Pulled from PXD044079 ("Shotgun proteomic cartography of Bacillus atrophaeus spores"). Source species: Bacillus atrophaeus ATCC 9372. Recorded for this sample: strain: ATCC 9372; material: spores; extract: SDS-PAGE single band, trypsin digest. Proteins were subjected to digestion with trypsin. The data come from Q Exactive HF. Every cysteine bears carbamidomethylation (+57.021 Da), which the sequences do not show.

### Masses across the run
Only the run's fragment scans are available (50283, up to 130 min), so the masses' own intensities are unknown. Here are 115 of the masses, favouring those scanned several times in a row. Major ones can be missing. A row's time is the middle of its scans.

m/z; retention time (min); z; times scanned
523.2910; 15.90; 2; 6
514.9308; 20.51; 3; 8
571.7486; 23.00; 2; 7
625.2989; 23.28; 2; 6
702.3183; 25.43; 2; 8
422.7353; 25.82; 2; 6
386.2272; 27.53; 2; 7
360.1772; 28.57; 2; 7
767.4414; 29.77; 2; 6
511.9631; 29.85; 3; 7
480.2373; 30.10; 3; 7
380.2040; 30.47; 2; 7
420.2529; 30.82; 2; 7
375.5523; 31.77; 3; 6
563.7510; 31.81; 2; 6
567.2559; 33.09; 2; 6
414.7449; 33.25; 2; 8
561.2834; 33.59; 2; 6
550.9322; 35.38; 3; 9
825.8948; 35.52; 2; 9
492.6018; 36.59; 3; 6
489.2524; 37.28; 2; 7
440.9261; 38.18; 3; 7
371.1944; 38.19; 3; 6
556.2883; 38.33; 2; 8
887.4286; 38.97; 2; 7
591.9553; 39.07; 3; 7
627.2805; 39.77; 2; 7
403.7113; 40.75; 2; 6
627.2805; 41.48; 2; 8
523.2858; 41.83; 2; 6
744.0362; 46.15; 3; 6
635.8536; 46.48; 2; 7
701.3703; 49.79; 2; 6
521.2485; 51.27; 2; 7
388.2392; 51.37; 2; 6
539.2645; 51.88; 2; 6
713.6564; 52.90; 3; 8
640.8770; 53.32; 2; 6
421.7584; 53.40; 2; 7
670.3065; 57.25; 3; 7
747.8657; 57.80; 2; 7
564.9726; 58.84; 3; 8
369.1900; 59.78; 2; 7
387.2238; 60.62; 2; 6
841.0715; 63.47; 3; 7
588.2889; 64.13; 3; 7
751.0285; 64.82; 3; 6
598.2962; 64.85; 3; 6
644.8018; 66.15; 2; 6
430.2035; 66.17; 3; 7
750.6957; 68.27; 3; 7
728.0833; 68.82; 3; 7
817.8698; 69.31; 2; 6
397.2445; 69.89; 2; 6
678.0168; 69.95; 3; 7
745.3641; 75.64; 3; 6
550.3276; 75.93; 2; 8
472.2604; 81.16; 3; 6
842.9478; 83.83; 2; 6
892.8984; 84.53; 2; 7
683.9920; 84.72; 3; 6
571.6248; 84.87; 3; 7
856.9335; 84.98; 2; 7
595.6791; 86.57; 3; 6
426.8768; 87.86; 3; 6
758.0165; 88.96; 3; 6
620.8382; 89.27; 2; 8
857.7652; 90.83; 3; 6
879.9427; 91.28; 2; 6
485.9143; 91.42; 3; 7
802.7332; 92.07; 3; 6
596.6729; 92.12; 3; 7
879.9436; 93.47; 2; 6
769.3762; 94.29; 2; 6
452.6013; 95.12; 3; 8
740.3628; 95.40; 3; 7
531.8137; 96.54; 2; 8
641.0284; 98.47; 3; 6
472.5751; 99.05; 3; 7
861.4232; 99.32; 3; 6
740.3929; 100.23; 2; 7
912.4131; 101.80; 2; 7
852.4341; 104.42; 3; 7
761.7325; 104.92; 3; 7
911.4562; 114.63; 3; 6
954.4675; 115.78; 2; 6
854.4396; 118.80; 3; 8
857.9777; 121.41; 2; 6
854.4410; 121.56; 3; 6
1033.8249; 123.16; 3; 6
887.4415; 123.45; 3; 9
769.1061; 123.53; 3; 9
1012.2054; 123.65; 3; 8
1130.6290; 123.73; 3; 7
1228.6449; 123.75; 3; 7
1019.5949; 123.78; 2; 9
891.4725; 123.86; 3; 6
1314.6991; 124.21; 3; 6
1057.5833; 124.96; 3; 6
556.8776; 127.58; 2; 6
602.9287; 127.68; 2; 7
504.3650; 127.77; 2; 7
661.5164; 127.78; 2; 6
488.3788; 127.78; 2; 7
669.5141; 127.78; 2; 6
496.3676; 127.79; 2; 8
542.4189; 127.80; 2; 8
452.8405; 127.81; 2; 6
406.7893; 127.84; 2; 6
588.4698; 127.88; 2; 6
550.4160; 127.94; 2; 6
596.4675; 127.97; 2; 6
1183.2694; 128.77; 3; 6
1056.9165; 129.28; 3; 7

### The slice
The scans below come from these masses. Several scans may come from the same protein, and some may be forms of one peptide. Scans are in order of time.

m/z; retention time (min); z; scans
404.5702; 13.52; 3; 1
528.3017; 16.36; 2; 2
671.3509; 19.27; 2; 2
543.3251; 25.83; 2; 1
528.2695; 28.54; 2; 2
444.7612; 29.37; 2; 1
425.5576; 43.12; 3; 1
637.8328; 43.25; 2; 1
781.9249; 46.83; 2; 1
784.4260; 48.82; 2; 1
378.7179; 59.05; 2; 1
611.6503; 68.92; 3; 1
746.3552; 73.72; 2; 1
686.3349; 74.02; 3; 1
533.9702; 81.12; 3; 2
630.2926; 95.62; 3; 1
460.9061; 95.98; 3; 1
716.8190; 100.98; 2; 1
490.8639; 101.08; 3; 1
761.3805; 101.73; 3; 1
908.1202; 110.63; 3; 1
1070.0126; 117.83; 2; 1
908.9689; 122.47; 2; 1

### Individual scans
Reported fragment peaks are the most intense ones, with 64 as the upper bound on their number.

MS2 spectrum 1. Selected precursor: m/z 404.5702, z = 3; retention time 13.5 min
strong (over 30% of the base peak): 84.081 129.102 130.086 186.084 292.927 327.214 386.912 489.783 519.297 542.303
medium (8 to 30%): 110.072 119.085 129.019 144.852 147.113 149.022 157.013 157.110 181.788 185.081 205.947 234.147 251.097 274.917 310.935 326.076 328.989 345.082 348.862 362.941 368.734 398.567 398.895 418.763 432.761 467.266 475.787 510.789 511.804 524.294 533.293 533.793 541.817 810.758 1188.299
Candidates:
- RGLPVRGQNSK, probability 0.99
Peak identities:
- 147.113: y1
- 234.147: y2
- 327.214: b3
- 368.734: b7^2
- 432.761: b8^2
- 489.783: b9^2
- 533.293: b10^2
- 129.102: y1-18
- 130.086: y1-17
- 519.297: y10-18^2
- 524.294: b10-18^2
- 398.567: parent-18^3
- 398.895: parent-17^3
- 84.081: Imm-K-17
- 533.793: b10^2+i

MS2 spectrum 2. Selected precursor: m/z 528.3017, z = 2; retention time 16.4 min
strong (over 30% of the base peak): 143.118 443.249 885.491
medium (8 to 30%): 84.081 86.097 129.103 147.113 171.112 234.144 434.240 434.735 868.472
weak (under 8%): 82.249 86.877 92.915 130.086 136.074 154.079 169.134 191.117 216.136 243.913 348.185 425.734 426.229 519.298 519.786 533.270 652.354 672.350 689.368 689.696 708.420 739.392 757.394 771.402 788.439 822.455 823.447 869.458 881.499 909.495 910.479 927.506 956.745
Relative to scan 1, this peptide measures about 156.10 Da lighter. The peaks in common include that scan's y1 and y2. Moved by the same mass: scan 1's b3 to 171.112 (b2 here).
Candidates:
- GLPVRGQNSK, probability 0.99
Peak identities:
- 147.113: y1
- 234.144: y2
- 348.185: y3
- 533.270: y5
- 689.368: y6
- 788.439: y7
- 885.491: y8
- 443.249: y8^2
- 171.112: b2
- 708.420: b7
- 822.455: b8
- 909.495: b9
- 129.103: y1-18
- 130.086: y1-17
- 216.136: y2-18
- 672.350: y6-17
- 771.402: y7-17
- 868.472: y8-17
- 434.240: y8-18^2
- 434.735: y8-17^2
- 143.118: a2
- 881.499: a9
- 519.298: parent-18^2
- 519.786: parent-17^2
- 652.354: PVRGQN internal
- 84.081: Imm-K-17
- 86.097: Imm-L/I

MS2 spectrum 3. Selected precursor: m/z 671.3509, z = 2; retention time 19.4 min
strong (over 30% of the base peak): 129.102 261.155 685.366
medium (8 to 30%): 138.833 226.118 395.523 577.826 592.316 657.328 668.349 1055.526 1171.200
Candidates:
- ASKGQANPPMVNK, probability 0.90
Peak identities:
- 261.155: y2
- 685.366: y6
- 1055.526: y10
- 592.316: y11^2
- 657.328: b7
- 129.102: y1-18
- 668.349: y6-17

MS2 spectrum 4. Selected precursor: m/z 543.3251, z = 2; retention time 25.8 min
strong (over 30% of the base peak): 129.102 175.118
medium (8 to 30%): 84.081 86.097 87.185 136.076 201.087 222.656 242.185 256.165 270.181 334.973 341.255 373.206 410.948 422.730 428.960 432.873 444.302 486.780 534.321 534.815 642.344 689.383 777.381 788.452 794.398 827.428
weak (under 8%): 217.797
Candidates:
- LKVEGDLRR, probability 0.99
Peak identities:
- 175.118: y1
- 444.302: y3
- 373.206: y6^2
- 422.730: y7^2
- 486.780: y8^2
- 242.185: b2
- 341.255: b3
- 642.344: b6
- 827.428: y7-17
- 534.321: parent-18^2
- 534.815: parent-17^2
- 84.081: Imm-K-17
- 86.097: Imm-L/I

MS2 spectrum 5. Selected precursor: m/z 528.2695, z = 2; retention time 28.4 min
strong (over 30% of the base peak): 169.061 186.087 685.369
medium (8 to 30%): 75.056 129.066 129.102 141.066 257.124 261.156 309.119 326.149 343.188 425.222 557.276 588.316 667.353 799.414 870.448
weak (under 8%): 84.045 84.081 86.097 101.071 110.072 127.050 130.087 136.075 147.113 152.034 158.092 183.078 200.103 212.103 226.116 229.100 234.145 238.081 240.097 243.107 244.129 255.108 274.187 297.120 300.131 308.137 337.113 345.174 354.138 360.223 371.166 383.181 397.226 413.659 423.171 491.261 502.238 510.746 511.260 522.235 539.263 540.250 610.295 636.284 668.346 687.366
Against scan 3, the neutral mass is about 286.16 Da lighter. The peaks in common include scan 3's y2 and y6. Shifted by that mass: scan 3's b7 to 371.166 (b4 here).
Candidates:
- GQANPPMVNK, probability 0.99
Peak identities:
- 147.113: y1
- 261.156: y2
- 360.223: y3
- 491.261: y4
- 588.316: y5
- 685.369: y6
- 343.188: y6^2
- 799.414: y7
- 870.448: y8
- 186.087: b2
- 257.124: b3
- 371.166: b4
- 129.102: y1-18
- 130.087: y1-17
- 244.129: y2-17
- 668.346: y6-17
- 169.061: b2-17
- 240.097: b3-17
- 354.138: b4-17
- 158.092: a2
- 200.103: QA internal
- 212.103: NP internal
- 229.100: PM internal
- 425.222: PPMV internal
- 539.263: PPMVN internal
- 84.045: Imm-Q-17
- 84.081: Imm-K-17
- 101.071: Imm-Q

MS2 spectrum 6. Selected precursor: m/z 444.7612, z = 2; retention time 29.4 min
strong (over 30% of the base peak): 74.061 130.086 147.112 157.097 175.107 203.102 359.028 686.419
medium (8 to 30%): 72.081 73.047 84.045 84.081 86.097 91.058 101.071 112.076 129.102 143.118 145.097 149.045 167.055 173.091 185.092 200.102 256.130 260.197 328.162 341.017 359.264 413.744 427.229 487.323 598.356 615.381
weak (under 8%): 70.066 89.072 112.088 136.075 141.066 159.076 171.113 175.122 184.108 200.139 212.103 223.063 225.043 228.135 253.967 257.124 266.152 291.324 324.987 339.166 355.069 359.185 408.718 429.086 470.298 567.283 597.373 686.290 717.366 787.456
Candidates:
- TTAQQVLK, probability 0.99
Peak identities:
- 147.112: y1
- 260.197: y2
- 359.264: y3
- 487.323: y4
- 615.381: y5
- 686.419: y6
- 203.102: b2
- 129.102: y1-18
- 130.086: y1-17
- 470.298: y4-17
- 598.356: y5-17
- 185.092: b2-18
- 256.130: b3-18
- 74.061: a1
- 175.107: a2
- 145.097: TA-28 internal
- 173.091: TA internal
- 200.102: AQ internal
- 200.139: QV-28 internal
- 228.135: QV internal
- 257.124: QQ internal
- 328.162: AQQ internal
- 427.229: AQQV internal
- 72.081: Imm-V
- 84.045: Imm-Q-17
- 84.081: Imm-K-17
- 86.097: Imm-L/I
- 101.071: Imm-Q

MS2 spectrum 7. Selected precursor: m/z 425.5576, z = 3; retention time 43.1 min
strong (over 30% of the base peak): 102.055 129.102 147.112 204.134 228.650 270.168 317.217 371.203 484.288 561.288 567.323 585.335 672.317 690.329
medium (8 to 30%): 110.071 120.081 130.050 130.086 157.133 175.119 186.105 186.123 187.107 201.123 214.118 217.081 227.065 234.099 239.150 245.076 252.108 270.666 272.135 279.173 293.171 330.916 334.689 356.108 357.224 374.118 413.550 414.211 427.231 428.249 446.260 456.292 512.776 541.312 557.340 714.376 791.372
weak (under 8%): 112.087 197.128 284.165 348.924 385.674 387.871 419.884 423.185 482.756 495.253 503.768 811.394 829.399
Candidates:
- VRDLTEDELGK, probability 0.99
Peak identities:
- 147.112: y1
- 204.134: y2
- 317.217: y3
- 446.260: y4
- 561.288: y5
- 690.329: y6
- 791.372: y7
- 371.203: b3
- 186.105: b3^2
- 484.288: b4
- 585.335: b5
- 293.171: b5^2
- 714.376: b6
- 829.399: b7
- 129.102: y1-18
- 130.086: y1-17
- 186.123: y2-18
- 187.107: y2-17
- 428.249: y4-18
- 672.317: y6-18
- 239.150: b2-17
- 120.081: b2-17^2
- 567.323: b5-18
- 284.165: b5-18^2
- 811.394: b7-18
- 456.292: a4
- 557.340: a5
- 419.884: parent-17^3
- 217.081: ED-28 internal
- 227.065: ED-18 internal
- 245.076: ED internal
- 272.135: RD internal
- 356.108: EDE-18 internal
- 374.118: EDE internal
- 102.055: Imm-E
- 112.087: Imm-R-17

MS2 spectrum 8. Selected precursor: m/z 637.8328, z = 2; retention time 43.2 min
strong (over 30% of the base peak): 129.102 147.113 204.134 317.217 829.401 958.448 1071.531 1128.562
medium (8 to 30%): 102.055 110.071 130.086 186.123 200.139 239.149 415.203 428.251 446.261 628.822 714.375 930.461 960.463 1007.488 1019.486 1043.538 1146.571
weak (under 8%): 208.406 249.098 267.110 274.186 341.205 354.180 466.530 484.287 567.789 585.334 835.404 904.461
Same neutral mass as scan 7, in a different charge state and at about the same time. The peaks in common include that scan's b4, b5, b6, b7, y1, y2, y3 and y4.
Candidates:
- VRDLTEDELGK, probability 0.99
Peak identities:
- 147.113: y1
- 204.134: y2
- 317.217: y3
- 446.261: y4
- 904.461: y8
- 1019.486: y9
- 484.287: b4
- 585.334: b5
- 714.375: b6
- 829.401: b7
- 415.203: b7^2
- 958.448: b8
- 1071.531: b9
- 1128.562: b10
- 129.102: y1-18
- 130.086: y1-17
- 186.123: y2-18
- 428.251: y4-18
- 239.149: b2-17
- 354.180: b3-17
- 1043.538: a9
- 628.822: parent-18^2
- 102.055: Imm-E

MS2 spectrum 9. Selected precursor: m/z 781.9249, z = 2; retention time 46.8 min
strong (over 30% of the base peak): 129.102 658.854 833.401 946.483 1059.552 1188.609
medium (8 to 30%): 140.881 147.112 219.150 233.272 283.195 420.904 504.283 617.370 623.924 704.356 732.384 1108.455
Candidates:
- VFKELIEKGGDAEK, probability 0.99
Peak identities:
- 147.112: y1
- 704.356: y7
- 833.401: y8
- 946.483: y9
- 1059.552: y10
- 1188.609: y11
- 658.854: y12^2
- 732.384: y13^2
- 504.283: b4
- 617.370: b5
- 129.102: y1-18
- 219.150: a2

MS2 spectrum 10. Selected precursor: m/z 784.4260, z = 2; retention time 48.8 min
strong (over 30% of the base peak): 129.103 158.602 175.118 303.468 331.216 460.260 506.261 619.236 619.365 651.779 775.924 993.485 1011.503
Candidates:
- VKESIPELPDERR, probability 0.90
Peak identities:
- 175.118: y1
- 331.216: y2
- 460.260: y3
- 1011.503: y8
- 506.261: y8^2

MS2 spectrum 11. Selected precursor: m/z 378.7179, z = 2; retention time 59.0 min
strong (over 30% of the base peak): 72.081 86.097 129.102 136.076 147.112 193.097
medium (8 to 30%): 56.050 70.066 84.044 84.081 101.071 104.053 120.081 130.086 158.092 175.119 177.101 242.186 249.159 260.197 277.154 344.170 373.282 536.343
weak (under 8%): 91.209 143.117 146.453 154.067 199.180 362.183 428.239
Candidates: none found

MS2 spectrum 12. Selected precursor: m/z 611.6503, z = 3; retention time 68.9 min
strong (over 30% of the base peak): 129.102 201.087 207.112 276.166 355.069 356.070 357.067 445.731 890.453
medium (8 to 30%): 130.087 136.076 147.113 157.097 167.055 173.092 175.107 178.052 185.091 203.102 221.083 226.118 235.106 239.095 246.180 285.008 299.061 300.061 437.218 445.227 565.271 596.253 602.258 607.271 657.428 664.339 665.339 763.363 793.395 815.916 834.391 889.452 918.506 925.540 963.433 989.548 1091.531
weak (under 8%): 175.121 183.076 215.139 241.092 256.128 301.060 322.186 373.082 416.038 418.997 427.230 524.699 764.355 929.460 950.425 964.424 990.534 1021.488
Candidates:
- TTAQQVLKEAGVSEDTR, probability 0.99
Peak identities:
- 175.121: y1
- 276.166: y2
- 607.271: y5
- 763.363: y7
- 834.391: y8
- 963.433: y9
- 1091.531: y10
- 815.916: y15^2
- 203.102: b2
- 185.091: b2-18
- 256.128: b3-18
- 175.107: a2

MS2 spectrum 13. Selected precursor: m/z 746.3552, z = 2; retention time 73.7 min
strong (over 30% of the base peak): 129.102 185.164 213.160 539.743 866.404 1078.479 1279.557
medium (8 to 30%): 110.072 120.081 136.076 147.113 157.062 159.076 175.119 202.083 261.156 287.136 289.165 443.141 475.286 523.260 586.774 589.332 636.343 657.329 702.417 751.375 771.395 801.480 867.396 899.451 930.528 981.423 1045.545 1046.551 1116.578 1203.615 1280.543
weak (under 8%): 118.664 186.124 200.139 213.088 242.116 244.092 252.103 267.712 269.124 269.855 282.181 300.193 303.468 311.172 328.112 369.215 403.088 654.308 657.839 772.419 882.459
Candidates:
- LVSNPDDDISFNR, probability 0.99
Peak identities:
- 175.119: y1
- 289.165: y2
- 523.260: y4
- 636.343: y5
- 751.375: y6
- 866.404: y7
- 981.423: y8
- 1078.479: y9
- 539.743: y9^2
- 1279.557: y11
- 213.160: b2
- 300.193: b3
- 282.181: b3-18
- 185.164: a2
- 202.083: SN internal
- 213.088: PD internal
- 328.112: PDD internal
- 443.141: PDDD internal
- 120.081: Imm-F
Looks chimeric with: TGQSADEVLNTLNK/2 at m/z 745.38, with y1 147.113, b2 159.076, y2 261.156, b3 287.136, y4 475.286, y5 589.332, y6 702.417, y7 801.480, y8 930.528, y11 1203.615

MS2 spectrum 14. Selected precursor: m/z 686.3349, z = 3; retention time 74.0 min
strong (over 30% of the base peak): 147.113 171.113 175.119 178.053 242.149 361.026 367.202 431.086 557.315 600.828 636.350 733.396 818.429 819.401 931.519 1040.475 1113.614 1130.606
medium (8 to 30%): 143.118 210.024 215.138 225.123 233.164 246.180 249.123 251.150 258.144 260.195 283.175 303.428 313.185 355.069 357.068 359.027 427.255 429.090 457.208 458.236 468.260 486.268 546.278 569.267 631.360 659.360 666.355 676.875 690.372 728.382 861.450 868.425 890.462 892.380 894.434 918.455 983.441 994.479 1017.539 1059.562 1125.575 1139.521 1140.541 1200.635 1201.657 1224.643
Candidates:
- RFQNICVVGDSDQSIYR, probability 0.99
Peak identities:
- 175.119: y1
- 666.355: y5
- 868.425: y7
- 983.441: y8
- 1040.475: y9
- 1139.521: y10
- 546.278: b4
- 659.360: b5
- 819.401: b6
- 918.455: b7
- 1017.539: b8
- 890.462: a7

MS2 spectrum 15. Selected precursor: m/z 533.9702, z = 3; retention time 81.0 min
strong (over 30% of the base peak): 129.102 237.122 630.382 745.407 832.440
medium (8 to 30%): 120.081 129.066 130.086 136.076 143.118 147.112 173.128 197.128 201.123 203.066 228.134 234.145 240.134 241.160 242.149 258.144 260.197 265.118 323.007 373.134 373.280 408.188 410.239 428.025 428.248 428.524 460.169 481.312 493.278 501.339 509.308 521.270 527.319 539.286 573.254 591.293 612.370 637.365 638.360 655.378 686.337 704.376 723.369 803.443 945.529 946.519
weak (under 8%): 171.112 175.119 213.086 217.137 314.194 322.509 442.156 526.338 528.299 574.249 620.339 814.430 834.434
Candidates:
- EKGLVQISDEGALLK, probability 0.99
Peak identities:
- 147.112: y1
- 260.197: y2
- 373.280: y3
- 501.339: y5
- 630.382: y6
- 745.407: y7
- 832.440: y8
- 945.529: y9
- 258.144: b2
- 428.248: b4
- 527.319: b5
- 655.378: b6
- 129.102: y1-18
- 130.086: y1-17
- 612.370: y6-18
- 814.430: y8-18
- 240.134: b2-18
- 410.239: b4-18
- 509.308: b5-18
- 637.365: b6-18
- 528.299: parent-17^3
- 129.066: GA internal
- 143.118: GL-28 internal
- 171.112: GL internal
- 173.128: IS-28 internal
- 201.123: IS internal
- 203.066: SD internal
- 228.134: VQ internal
- 242.149: QI internal
- 373.134: DEGA internal

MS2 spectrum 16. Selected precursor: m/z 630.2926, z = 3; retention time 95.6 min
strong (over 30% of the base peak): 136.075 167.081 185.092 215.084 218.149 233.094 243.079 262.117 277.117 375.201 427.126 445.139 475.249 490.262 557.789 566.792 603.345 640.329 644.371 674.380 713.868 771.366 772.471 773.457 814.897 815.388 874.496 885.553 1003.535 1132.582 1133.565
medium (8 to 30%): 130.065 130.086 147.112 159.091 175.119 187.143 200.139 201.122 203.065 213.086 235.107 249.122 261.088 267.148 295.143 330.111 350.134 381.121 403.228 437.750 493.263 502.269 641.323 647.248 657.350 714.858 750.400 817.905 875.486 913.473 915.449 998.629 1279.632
Candidates:
- EMSDFFEETVAKGAEAK, probability 0.99
Peak identities:
- 147.112: y1
- 218.149: y2
- 475.249: y5
- 603.345: y6
- 674.380: y7
- 773.457: y8
- 874.496: y9
- 437.750: y9^2
- 1003.535: y10
- 502.269: y10^2
- 1132.582: y11
- 566.792: y11^2
- 1279.632: y12
- 640.329: y12^2
- 713.868: y13^2
- 771.366: y14^2
- 814.897: y15^2
- 261.088: b2
- 130.086: y1-17
- 200.139: y2-18
- 201.122: y2-17
- 657.350: y7-17
- 493.263: y10-18^2
- 557.789: y11-18^2
- 243.079: b2-18
- 330.111: b3-18
- 445.139: b4-18
- 233.094: a2
- 203.065: SD internal
- 249.122: FE-28 internal
- 267.148: FF-28 internal
- 277.117: FE internal
- 295.143: FF internal
- 350.134: SDF internal
Looks chimeric with: FNLIKELNLR/2 at m/z 630.38, with y1 175.119, b2 262.117, b3 375.201, y5 644.371, y7 885.553, y8 998.629

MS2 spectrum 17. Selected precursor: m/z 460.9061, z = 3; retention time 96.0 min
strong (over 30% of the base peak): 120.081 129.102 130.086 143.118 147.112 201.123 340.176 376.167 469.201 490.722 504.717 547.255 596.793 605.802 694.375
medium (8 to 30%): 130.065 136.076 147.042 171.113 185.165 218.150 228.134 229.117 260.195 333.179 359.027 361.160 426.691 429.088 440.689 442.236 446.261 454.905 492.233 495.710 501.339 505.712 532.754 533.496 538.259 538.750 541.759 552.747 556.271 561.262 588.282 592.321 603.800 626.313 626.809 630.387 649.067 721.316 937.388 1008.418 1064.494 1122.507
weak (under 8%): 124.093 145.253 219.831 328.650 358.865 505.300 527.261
Relative to scan 15, the neutral mass is about 219.19 Da lighter. Shared peaks include that scan's y1, y2, y5 and y6.
Candidates:
- GLVQISDEGALLK with a calcium ion in place of two protons (+37.947 Da); the site is not settled, probability 0.90
Peak identities:
- 147.112: y1
- 260.195: y2
- 501.339: y5
- 630.387: y6
- 492.233: y9^2
- 556.271: y10^2
- 605.802: y11^2
- 171.113: b2
- 937.388: b9
- 1008.418: b10
- 129.102: y1-18
- 130.086: y1-17
- 426.691: y8-18^2
- 547.255: y10-18^2
- 596.793: y11-18^2
- 143.118: a2
- 454.905: parent-18^3

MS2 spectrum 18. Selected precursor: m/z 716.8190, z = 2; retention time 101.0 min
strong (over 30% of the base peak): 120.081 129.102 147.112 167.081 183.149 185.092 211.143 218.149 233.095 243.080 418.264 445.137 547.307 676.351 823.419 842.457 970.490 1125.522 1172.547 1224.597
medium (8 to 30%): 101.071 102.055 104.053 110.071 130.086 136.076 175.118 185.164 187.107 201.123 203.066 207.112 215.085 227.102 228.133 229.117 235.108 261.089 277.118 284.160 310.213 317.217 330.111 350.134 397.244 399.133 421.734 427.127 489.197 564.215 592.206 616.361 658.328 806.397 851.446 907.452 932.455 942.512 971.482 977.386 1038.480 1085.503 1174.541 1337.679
Against scan 16, this peptide measures about 456.23 Da lighter. The peaks in common include that scan's b2, y1 and y2. Moved by the same mass: that scan's y8 to 317.217 (y3 here), y9 to 418.264 (y4 here), y10 to 547.307 (y5 here), y11 to 676.351 (y6 here).
Candidates:
- EMSDFFEETVAK, probability 0.99
Peak identities:
- 147.112: y1
- 218.149: y2
- 317.217: y3
- 418.264: y4
- 547.307: y5
- 676.351: y6
- 823.419: y7
- 970.490: y8
- 1085.503: y9
- 1172.547: y10
- 261.089: b2
- 129.102: y1-18
- 130.086: y1-17
- 201.123: y2-17
- 806.397: y7-17
- 243.080: b2-18
- 330.111: b3-18
- 445.137: b4-18
- 592.206: b5-18
- 102.055: a1
- 233.095: a2
- 203.066: SD internal
- 277.118: FE internal
- 350.134: SDF internal
- 104.053: Imm-M
- 120.081: Imm-F

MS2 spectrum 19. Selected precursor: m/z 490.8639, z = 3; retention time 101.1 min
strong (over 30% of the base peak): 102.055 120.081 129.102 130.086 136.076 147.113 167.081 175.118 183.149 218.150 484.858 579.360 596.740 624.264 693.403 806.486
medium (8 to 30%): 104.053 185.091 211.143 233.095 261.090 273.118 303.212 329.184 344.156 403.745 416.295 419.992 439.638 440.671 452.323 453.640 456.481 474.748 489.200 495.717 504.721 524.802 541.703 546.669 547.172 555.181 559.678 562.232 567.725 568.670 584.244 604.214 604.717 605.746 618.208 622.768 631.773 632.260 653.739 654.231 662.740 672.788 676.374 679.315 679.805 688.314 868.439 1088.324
Candidates:
- EMSDFFEETVAK and a calcium ion in place of two protons (+37.947 Da), position not fixed by the fragments, probability 0.40
Peak identities:
- 147.113: y1
- 218.150: y2
- 504.721: y8^2
- 562.232: y9^2
- 605.746: y10^2
- 261.090: b2
- 129.102: y1-18
- 130.086: y1-17
- 495.717: y8-18^2
- 596.740: y10-18^2
- 102.055: a1
- 233.095: a2
- 484.858: parent-18^3
- 104.053: Imm-M
- 120.081: Imm-F

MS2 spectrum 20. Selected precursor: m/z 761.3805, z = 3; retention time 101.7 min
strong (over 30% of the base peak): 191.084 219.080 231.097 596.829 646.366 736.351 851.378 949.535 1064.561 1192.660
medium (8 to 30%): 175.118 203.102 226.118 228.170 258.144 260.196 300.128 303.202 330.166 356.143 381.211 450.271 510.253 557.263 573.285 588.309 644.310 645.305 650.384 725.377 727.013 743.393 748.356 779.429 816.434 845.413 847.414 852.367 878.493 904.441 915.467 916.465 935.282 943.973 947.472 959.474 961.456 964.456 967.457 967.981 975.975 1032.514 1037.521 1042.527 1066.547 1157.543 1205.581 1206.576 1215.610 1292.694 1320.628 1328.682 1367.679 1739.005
Candidates:
- SMLGSISSAKNELIDPEEYAK, probability 0.99
Peak identities:
- 381.211: y3
- 510.253: y4
- 736.351: y6
- 851.378: y7
- 964.456: y8
- 1206.576: y10
- 1320.628: y11
- 847.414: y15^2
- 947.472: y17^2
- 975.975: y18^2
- 1032.514: y19^2
- 219.080: b2
- 1205.581: b12
- 967.457: y18-17^2
- 191.084: a2
- 258.144: LGS internal
- 356.143: PEE internal

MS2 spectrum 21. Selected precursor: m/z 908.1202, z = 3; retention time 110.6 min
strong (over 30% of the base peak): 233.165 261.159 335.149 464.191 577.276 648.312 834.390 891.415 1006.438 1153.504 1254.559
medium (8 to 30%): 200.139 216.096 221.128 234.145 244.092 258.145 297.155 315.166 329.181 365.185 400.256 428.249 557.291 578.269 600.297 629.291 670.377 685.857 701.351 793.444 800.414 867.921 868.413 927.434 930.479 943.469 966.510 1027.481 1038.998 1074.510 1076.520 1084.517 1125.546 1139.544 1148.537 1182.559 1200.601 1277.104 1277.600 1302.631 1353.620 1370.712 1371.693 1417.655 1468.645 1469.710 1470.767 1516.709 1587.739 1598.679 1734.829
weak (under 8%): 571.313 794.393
Candidates:
- FLVNTADQVFAVDNEEHTLTLMSK, probability 0.90
Peak identities:
- 234.145: y2
- 365.185: y3
- 793.444: y7
- 1302.631: y11
- 1417.655: y12
- 1516.709: y13
- 1587.739: y14
- 794.393: y14^2
- 1734.829: y15
- 867.921: y15^2
- 1038.998: y18^2
- 1074.510: y19^2
- 261.159: b2
- 233.165: a2
- 297.155: VNT-18 internal
- 315.166: VNT internal
- 428.249: LVNT internal

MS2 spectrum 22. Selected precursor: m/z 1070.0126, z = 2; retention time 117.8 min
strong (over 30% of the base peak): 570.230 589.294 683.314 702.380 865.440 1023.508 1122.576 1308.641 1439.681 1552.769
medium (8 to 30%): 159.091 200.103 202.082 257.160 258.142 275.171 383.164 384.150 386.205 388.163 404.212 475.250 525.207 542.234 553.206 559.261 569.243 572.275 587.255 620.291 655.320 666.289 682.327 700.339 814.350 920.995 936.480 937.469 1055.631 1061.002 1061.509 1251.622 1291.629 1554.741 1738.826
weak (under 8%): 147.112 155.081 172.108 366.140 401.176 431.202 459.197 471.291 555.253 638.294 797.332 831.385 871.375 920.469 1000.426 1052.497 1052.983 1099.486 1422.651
Candidates:
- QASNWLMGEVSAYLNAEQK, probability 0.99
Peak identities:
- 147.112: y1
- 275.171: y2
- 404.212: y3
- 475.250: y4
- 589.294: y5
- 702.380: y6
- 865.440: y7
- 936.480: y8
- 1023.508: y9
- 1122.576: y10
- 1251.622: y11
- 1308.641: y12
- 1439.681: y13
- 1552.769: y14
- 1738.826: y15
- 200.103: b2
- 401.176: b4
- 587.255: b5
- 700.339: b6
- 831.385: b7
- 257.160: y2-18
- 258.142: y2-17
- 386.205: y3-18
- 1291.629: y12-17
- 1422.651: y13-17
- 383.164: b4-18
- 384.150: b4-17
- 569.243: b5-18
- 570.230: b5-17
- 682.327: b6-18
- 683.314: b6-17
- 814.350: b7-17
- 871.375: b8-17
- 1000.426: b9-17
- 1099.486: b10-17
- 172.108: a2
- 559.261: a5
- 1061.002: parent-18^2
- 1061.509: parent-17^2
- 202.082: SN internal
- 388.163: SNW internal
- 459.197: ASNW internal
- 159.091: Imm-W

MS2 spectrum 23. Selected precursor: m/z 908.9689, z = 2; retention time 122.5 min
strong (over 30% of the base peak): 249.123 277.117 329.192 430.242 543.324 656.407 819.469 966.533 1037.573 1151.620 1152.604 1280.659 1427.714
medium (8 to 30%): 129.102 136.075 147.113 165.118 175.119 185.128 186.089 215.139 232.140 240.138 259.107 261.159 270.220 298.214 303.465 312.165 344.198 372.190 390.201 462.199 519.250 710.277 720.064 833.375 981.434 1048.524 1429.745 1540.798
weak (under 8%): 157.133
Candidates:
- EFLFENAFYILTPGR, probability 0.99
Peak identities:
- 175.119: y1
- 232.140: y2
- 329.192: y3
- 430.242: y4
- 543.324: y5
- 656.407: y6
- 819.469: y7
- 966.533: y8
- 1037.573: y9
- 1151.620: y10
- 1280.659: y11
- 1427.714: y12
- 1540.798: y13
- 277.117: b2
- 390.201: b3
- 312.165: y3-17
- 259.107: b2-18
- 372.190: b3-18
- 833.375: b7-18
- 981.434: b8-17
- 249.123: a2
- 186.089: NA internal
- 215.139: LT internal
- 261.159: FL internal
- 462.199: FENA internal
- 136.075: Imm-Y

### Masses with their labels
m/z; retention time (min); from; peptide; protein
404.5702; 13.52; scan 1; RGLPVRGQNSK; rpsM
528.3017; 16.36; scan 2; GLPVRGQNSK; rpsM
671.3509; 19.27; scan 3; ASKGQANPPMVNK; gatB
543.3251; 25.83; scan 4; LKVEGDLRR; rpsM
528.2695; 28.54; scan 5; GQANPPMVNK; gatB
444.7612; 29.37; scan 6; TTAQQVLK; rpsM
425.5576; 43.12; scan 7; VRDLTEDELGK; rpsM
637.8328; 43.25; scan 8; VRDLTEDELGK; rpsM
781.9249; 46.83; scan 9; VFKELIEKGGDAEK; gatB
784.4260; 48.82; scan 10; VKESIPELPDERR; gatB
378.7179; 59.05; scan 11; unassigned; -
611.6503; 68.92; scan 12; TTAQQVLKEAGVSEDTR; rpsM
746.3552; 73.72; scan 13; LVSNPDDDISFNR; ATP-dependent DNA helicase (A0ABM5LTI3)
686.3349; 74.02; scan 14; RFQNICVVGDSDQSIYR; ATP-dependent DNA helicase (A0ABM5LTI3)
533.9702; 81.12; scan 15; EKGLVQISDEGALLK; gatB
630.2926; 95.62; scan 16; EMSDFFEETVAKGAEAK; gatB
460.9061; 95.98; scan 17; GLVQISDEGALLK and a calcium ion in place of two protons (+37.947 Da), position not fixed by the fragments; gatB
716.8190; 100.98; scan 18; EMSDFFEETVAK; gatB
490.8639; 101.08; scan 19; EMSDFFEETVAK with a calcium ion in place of two protons (+37.947 Da) (unlocalised) (only a guess); gatB, if the peptide is right
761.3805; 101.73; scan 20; SMLGSISSAKNELIDPEEYAK; ATP-dependent DNA helicase (A0ABM5LTI3)
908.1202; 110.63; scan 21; FLVNTADQVFAVDNEEHTLTLMSK; ATP-binding teichoic acid transporter component (A0ABN3ZIT1)
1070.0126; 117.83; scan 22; QASNWLMGEVSAYLNAEQK; gatB
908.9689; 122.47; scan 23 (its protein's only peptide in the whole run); EFLFENAFYILTPGR; Prephenate dehydrogenase (A0ABM5LXY4) (rests on one peptide)

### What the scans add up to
- Scans 1, 2, 4, 6, 7, 8 and 12: 6 peptides of Small ribosomal subunit protein uS13 (rpsM, A0ABM5M3P9). These scans cover residues 28-55, 63-71 and 93-103 of its 121 residues.
- Scans 3, 5, 9, 10, 15, 16, 17, 18 and 22: 9 peptides of Aspartyl/glutamyl-tRNA(Asn/Gln) amidotransferase subunit B (gatB, A0ABM5LTF7). These scans cover residues 289-301, 323-358, 390-403, 407-421 and 455-467 of its 476 residues. Scan 19 may belong here too.
- Scans 13, 14 and 20: 3 peptides of ATP-dependent DNA helicase (BATR1942_00835, A0ABM5LTI3). These scans cover residues 143-163, 242-258 and 401-413 of its 739 residues.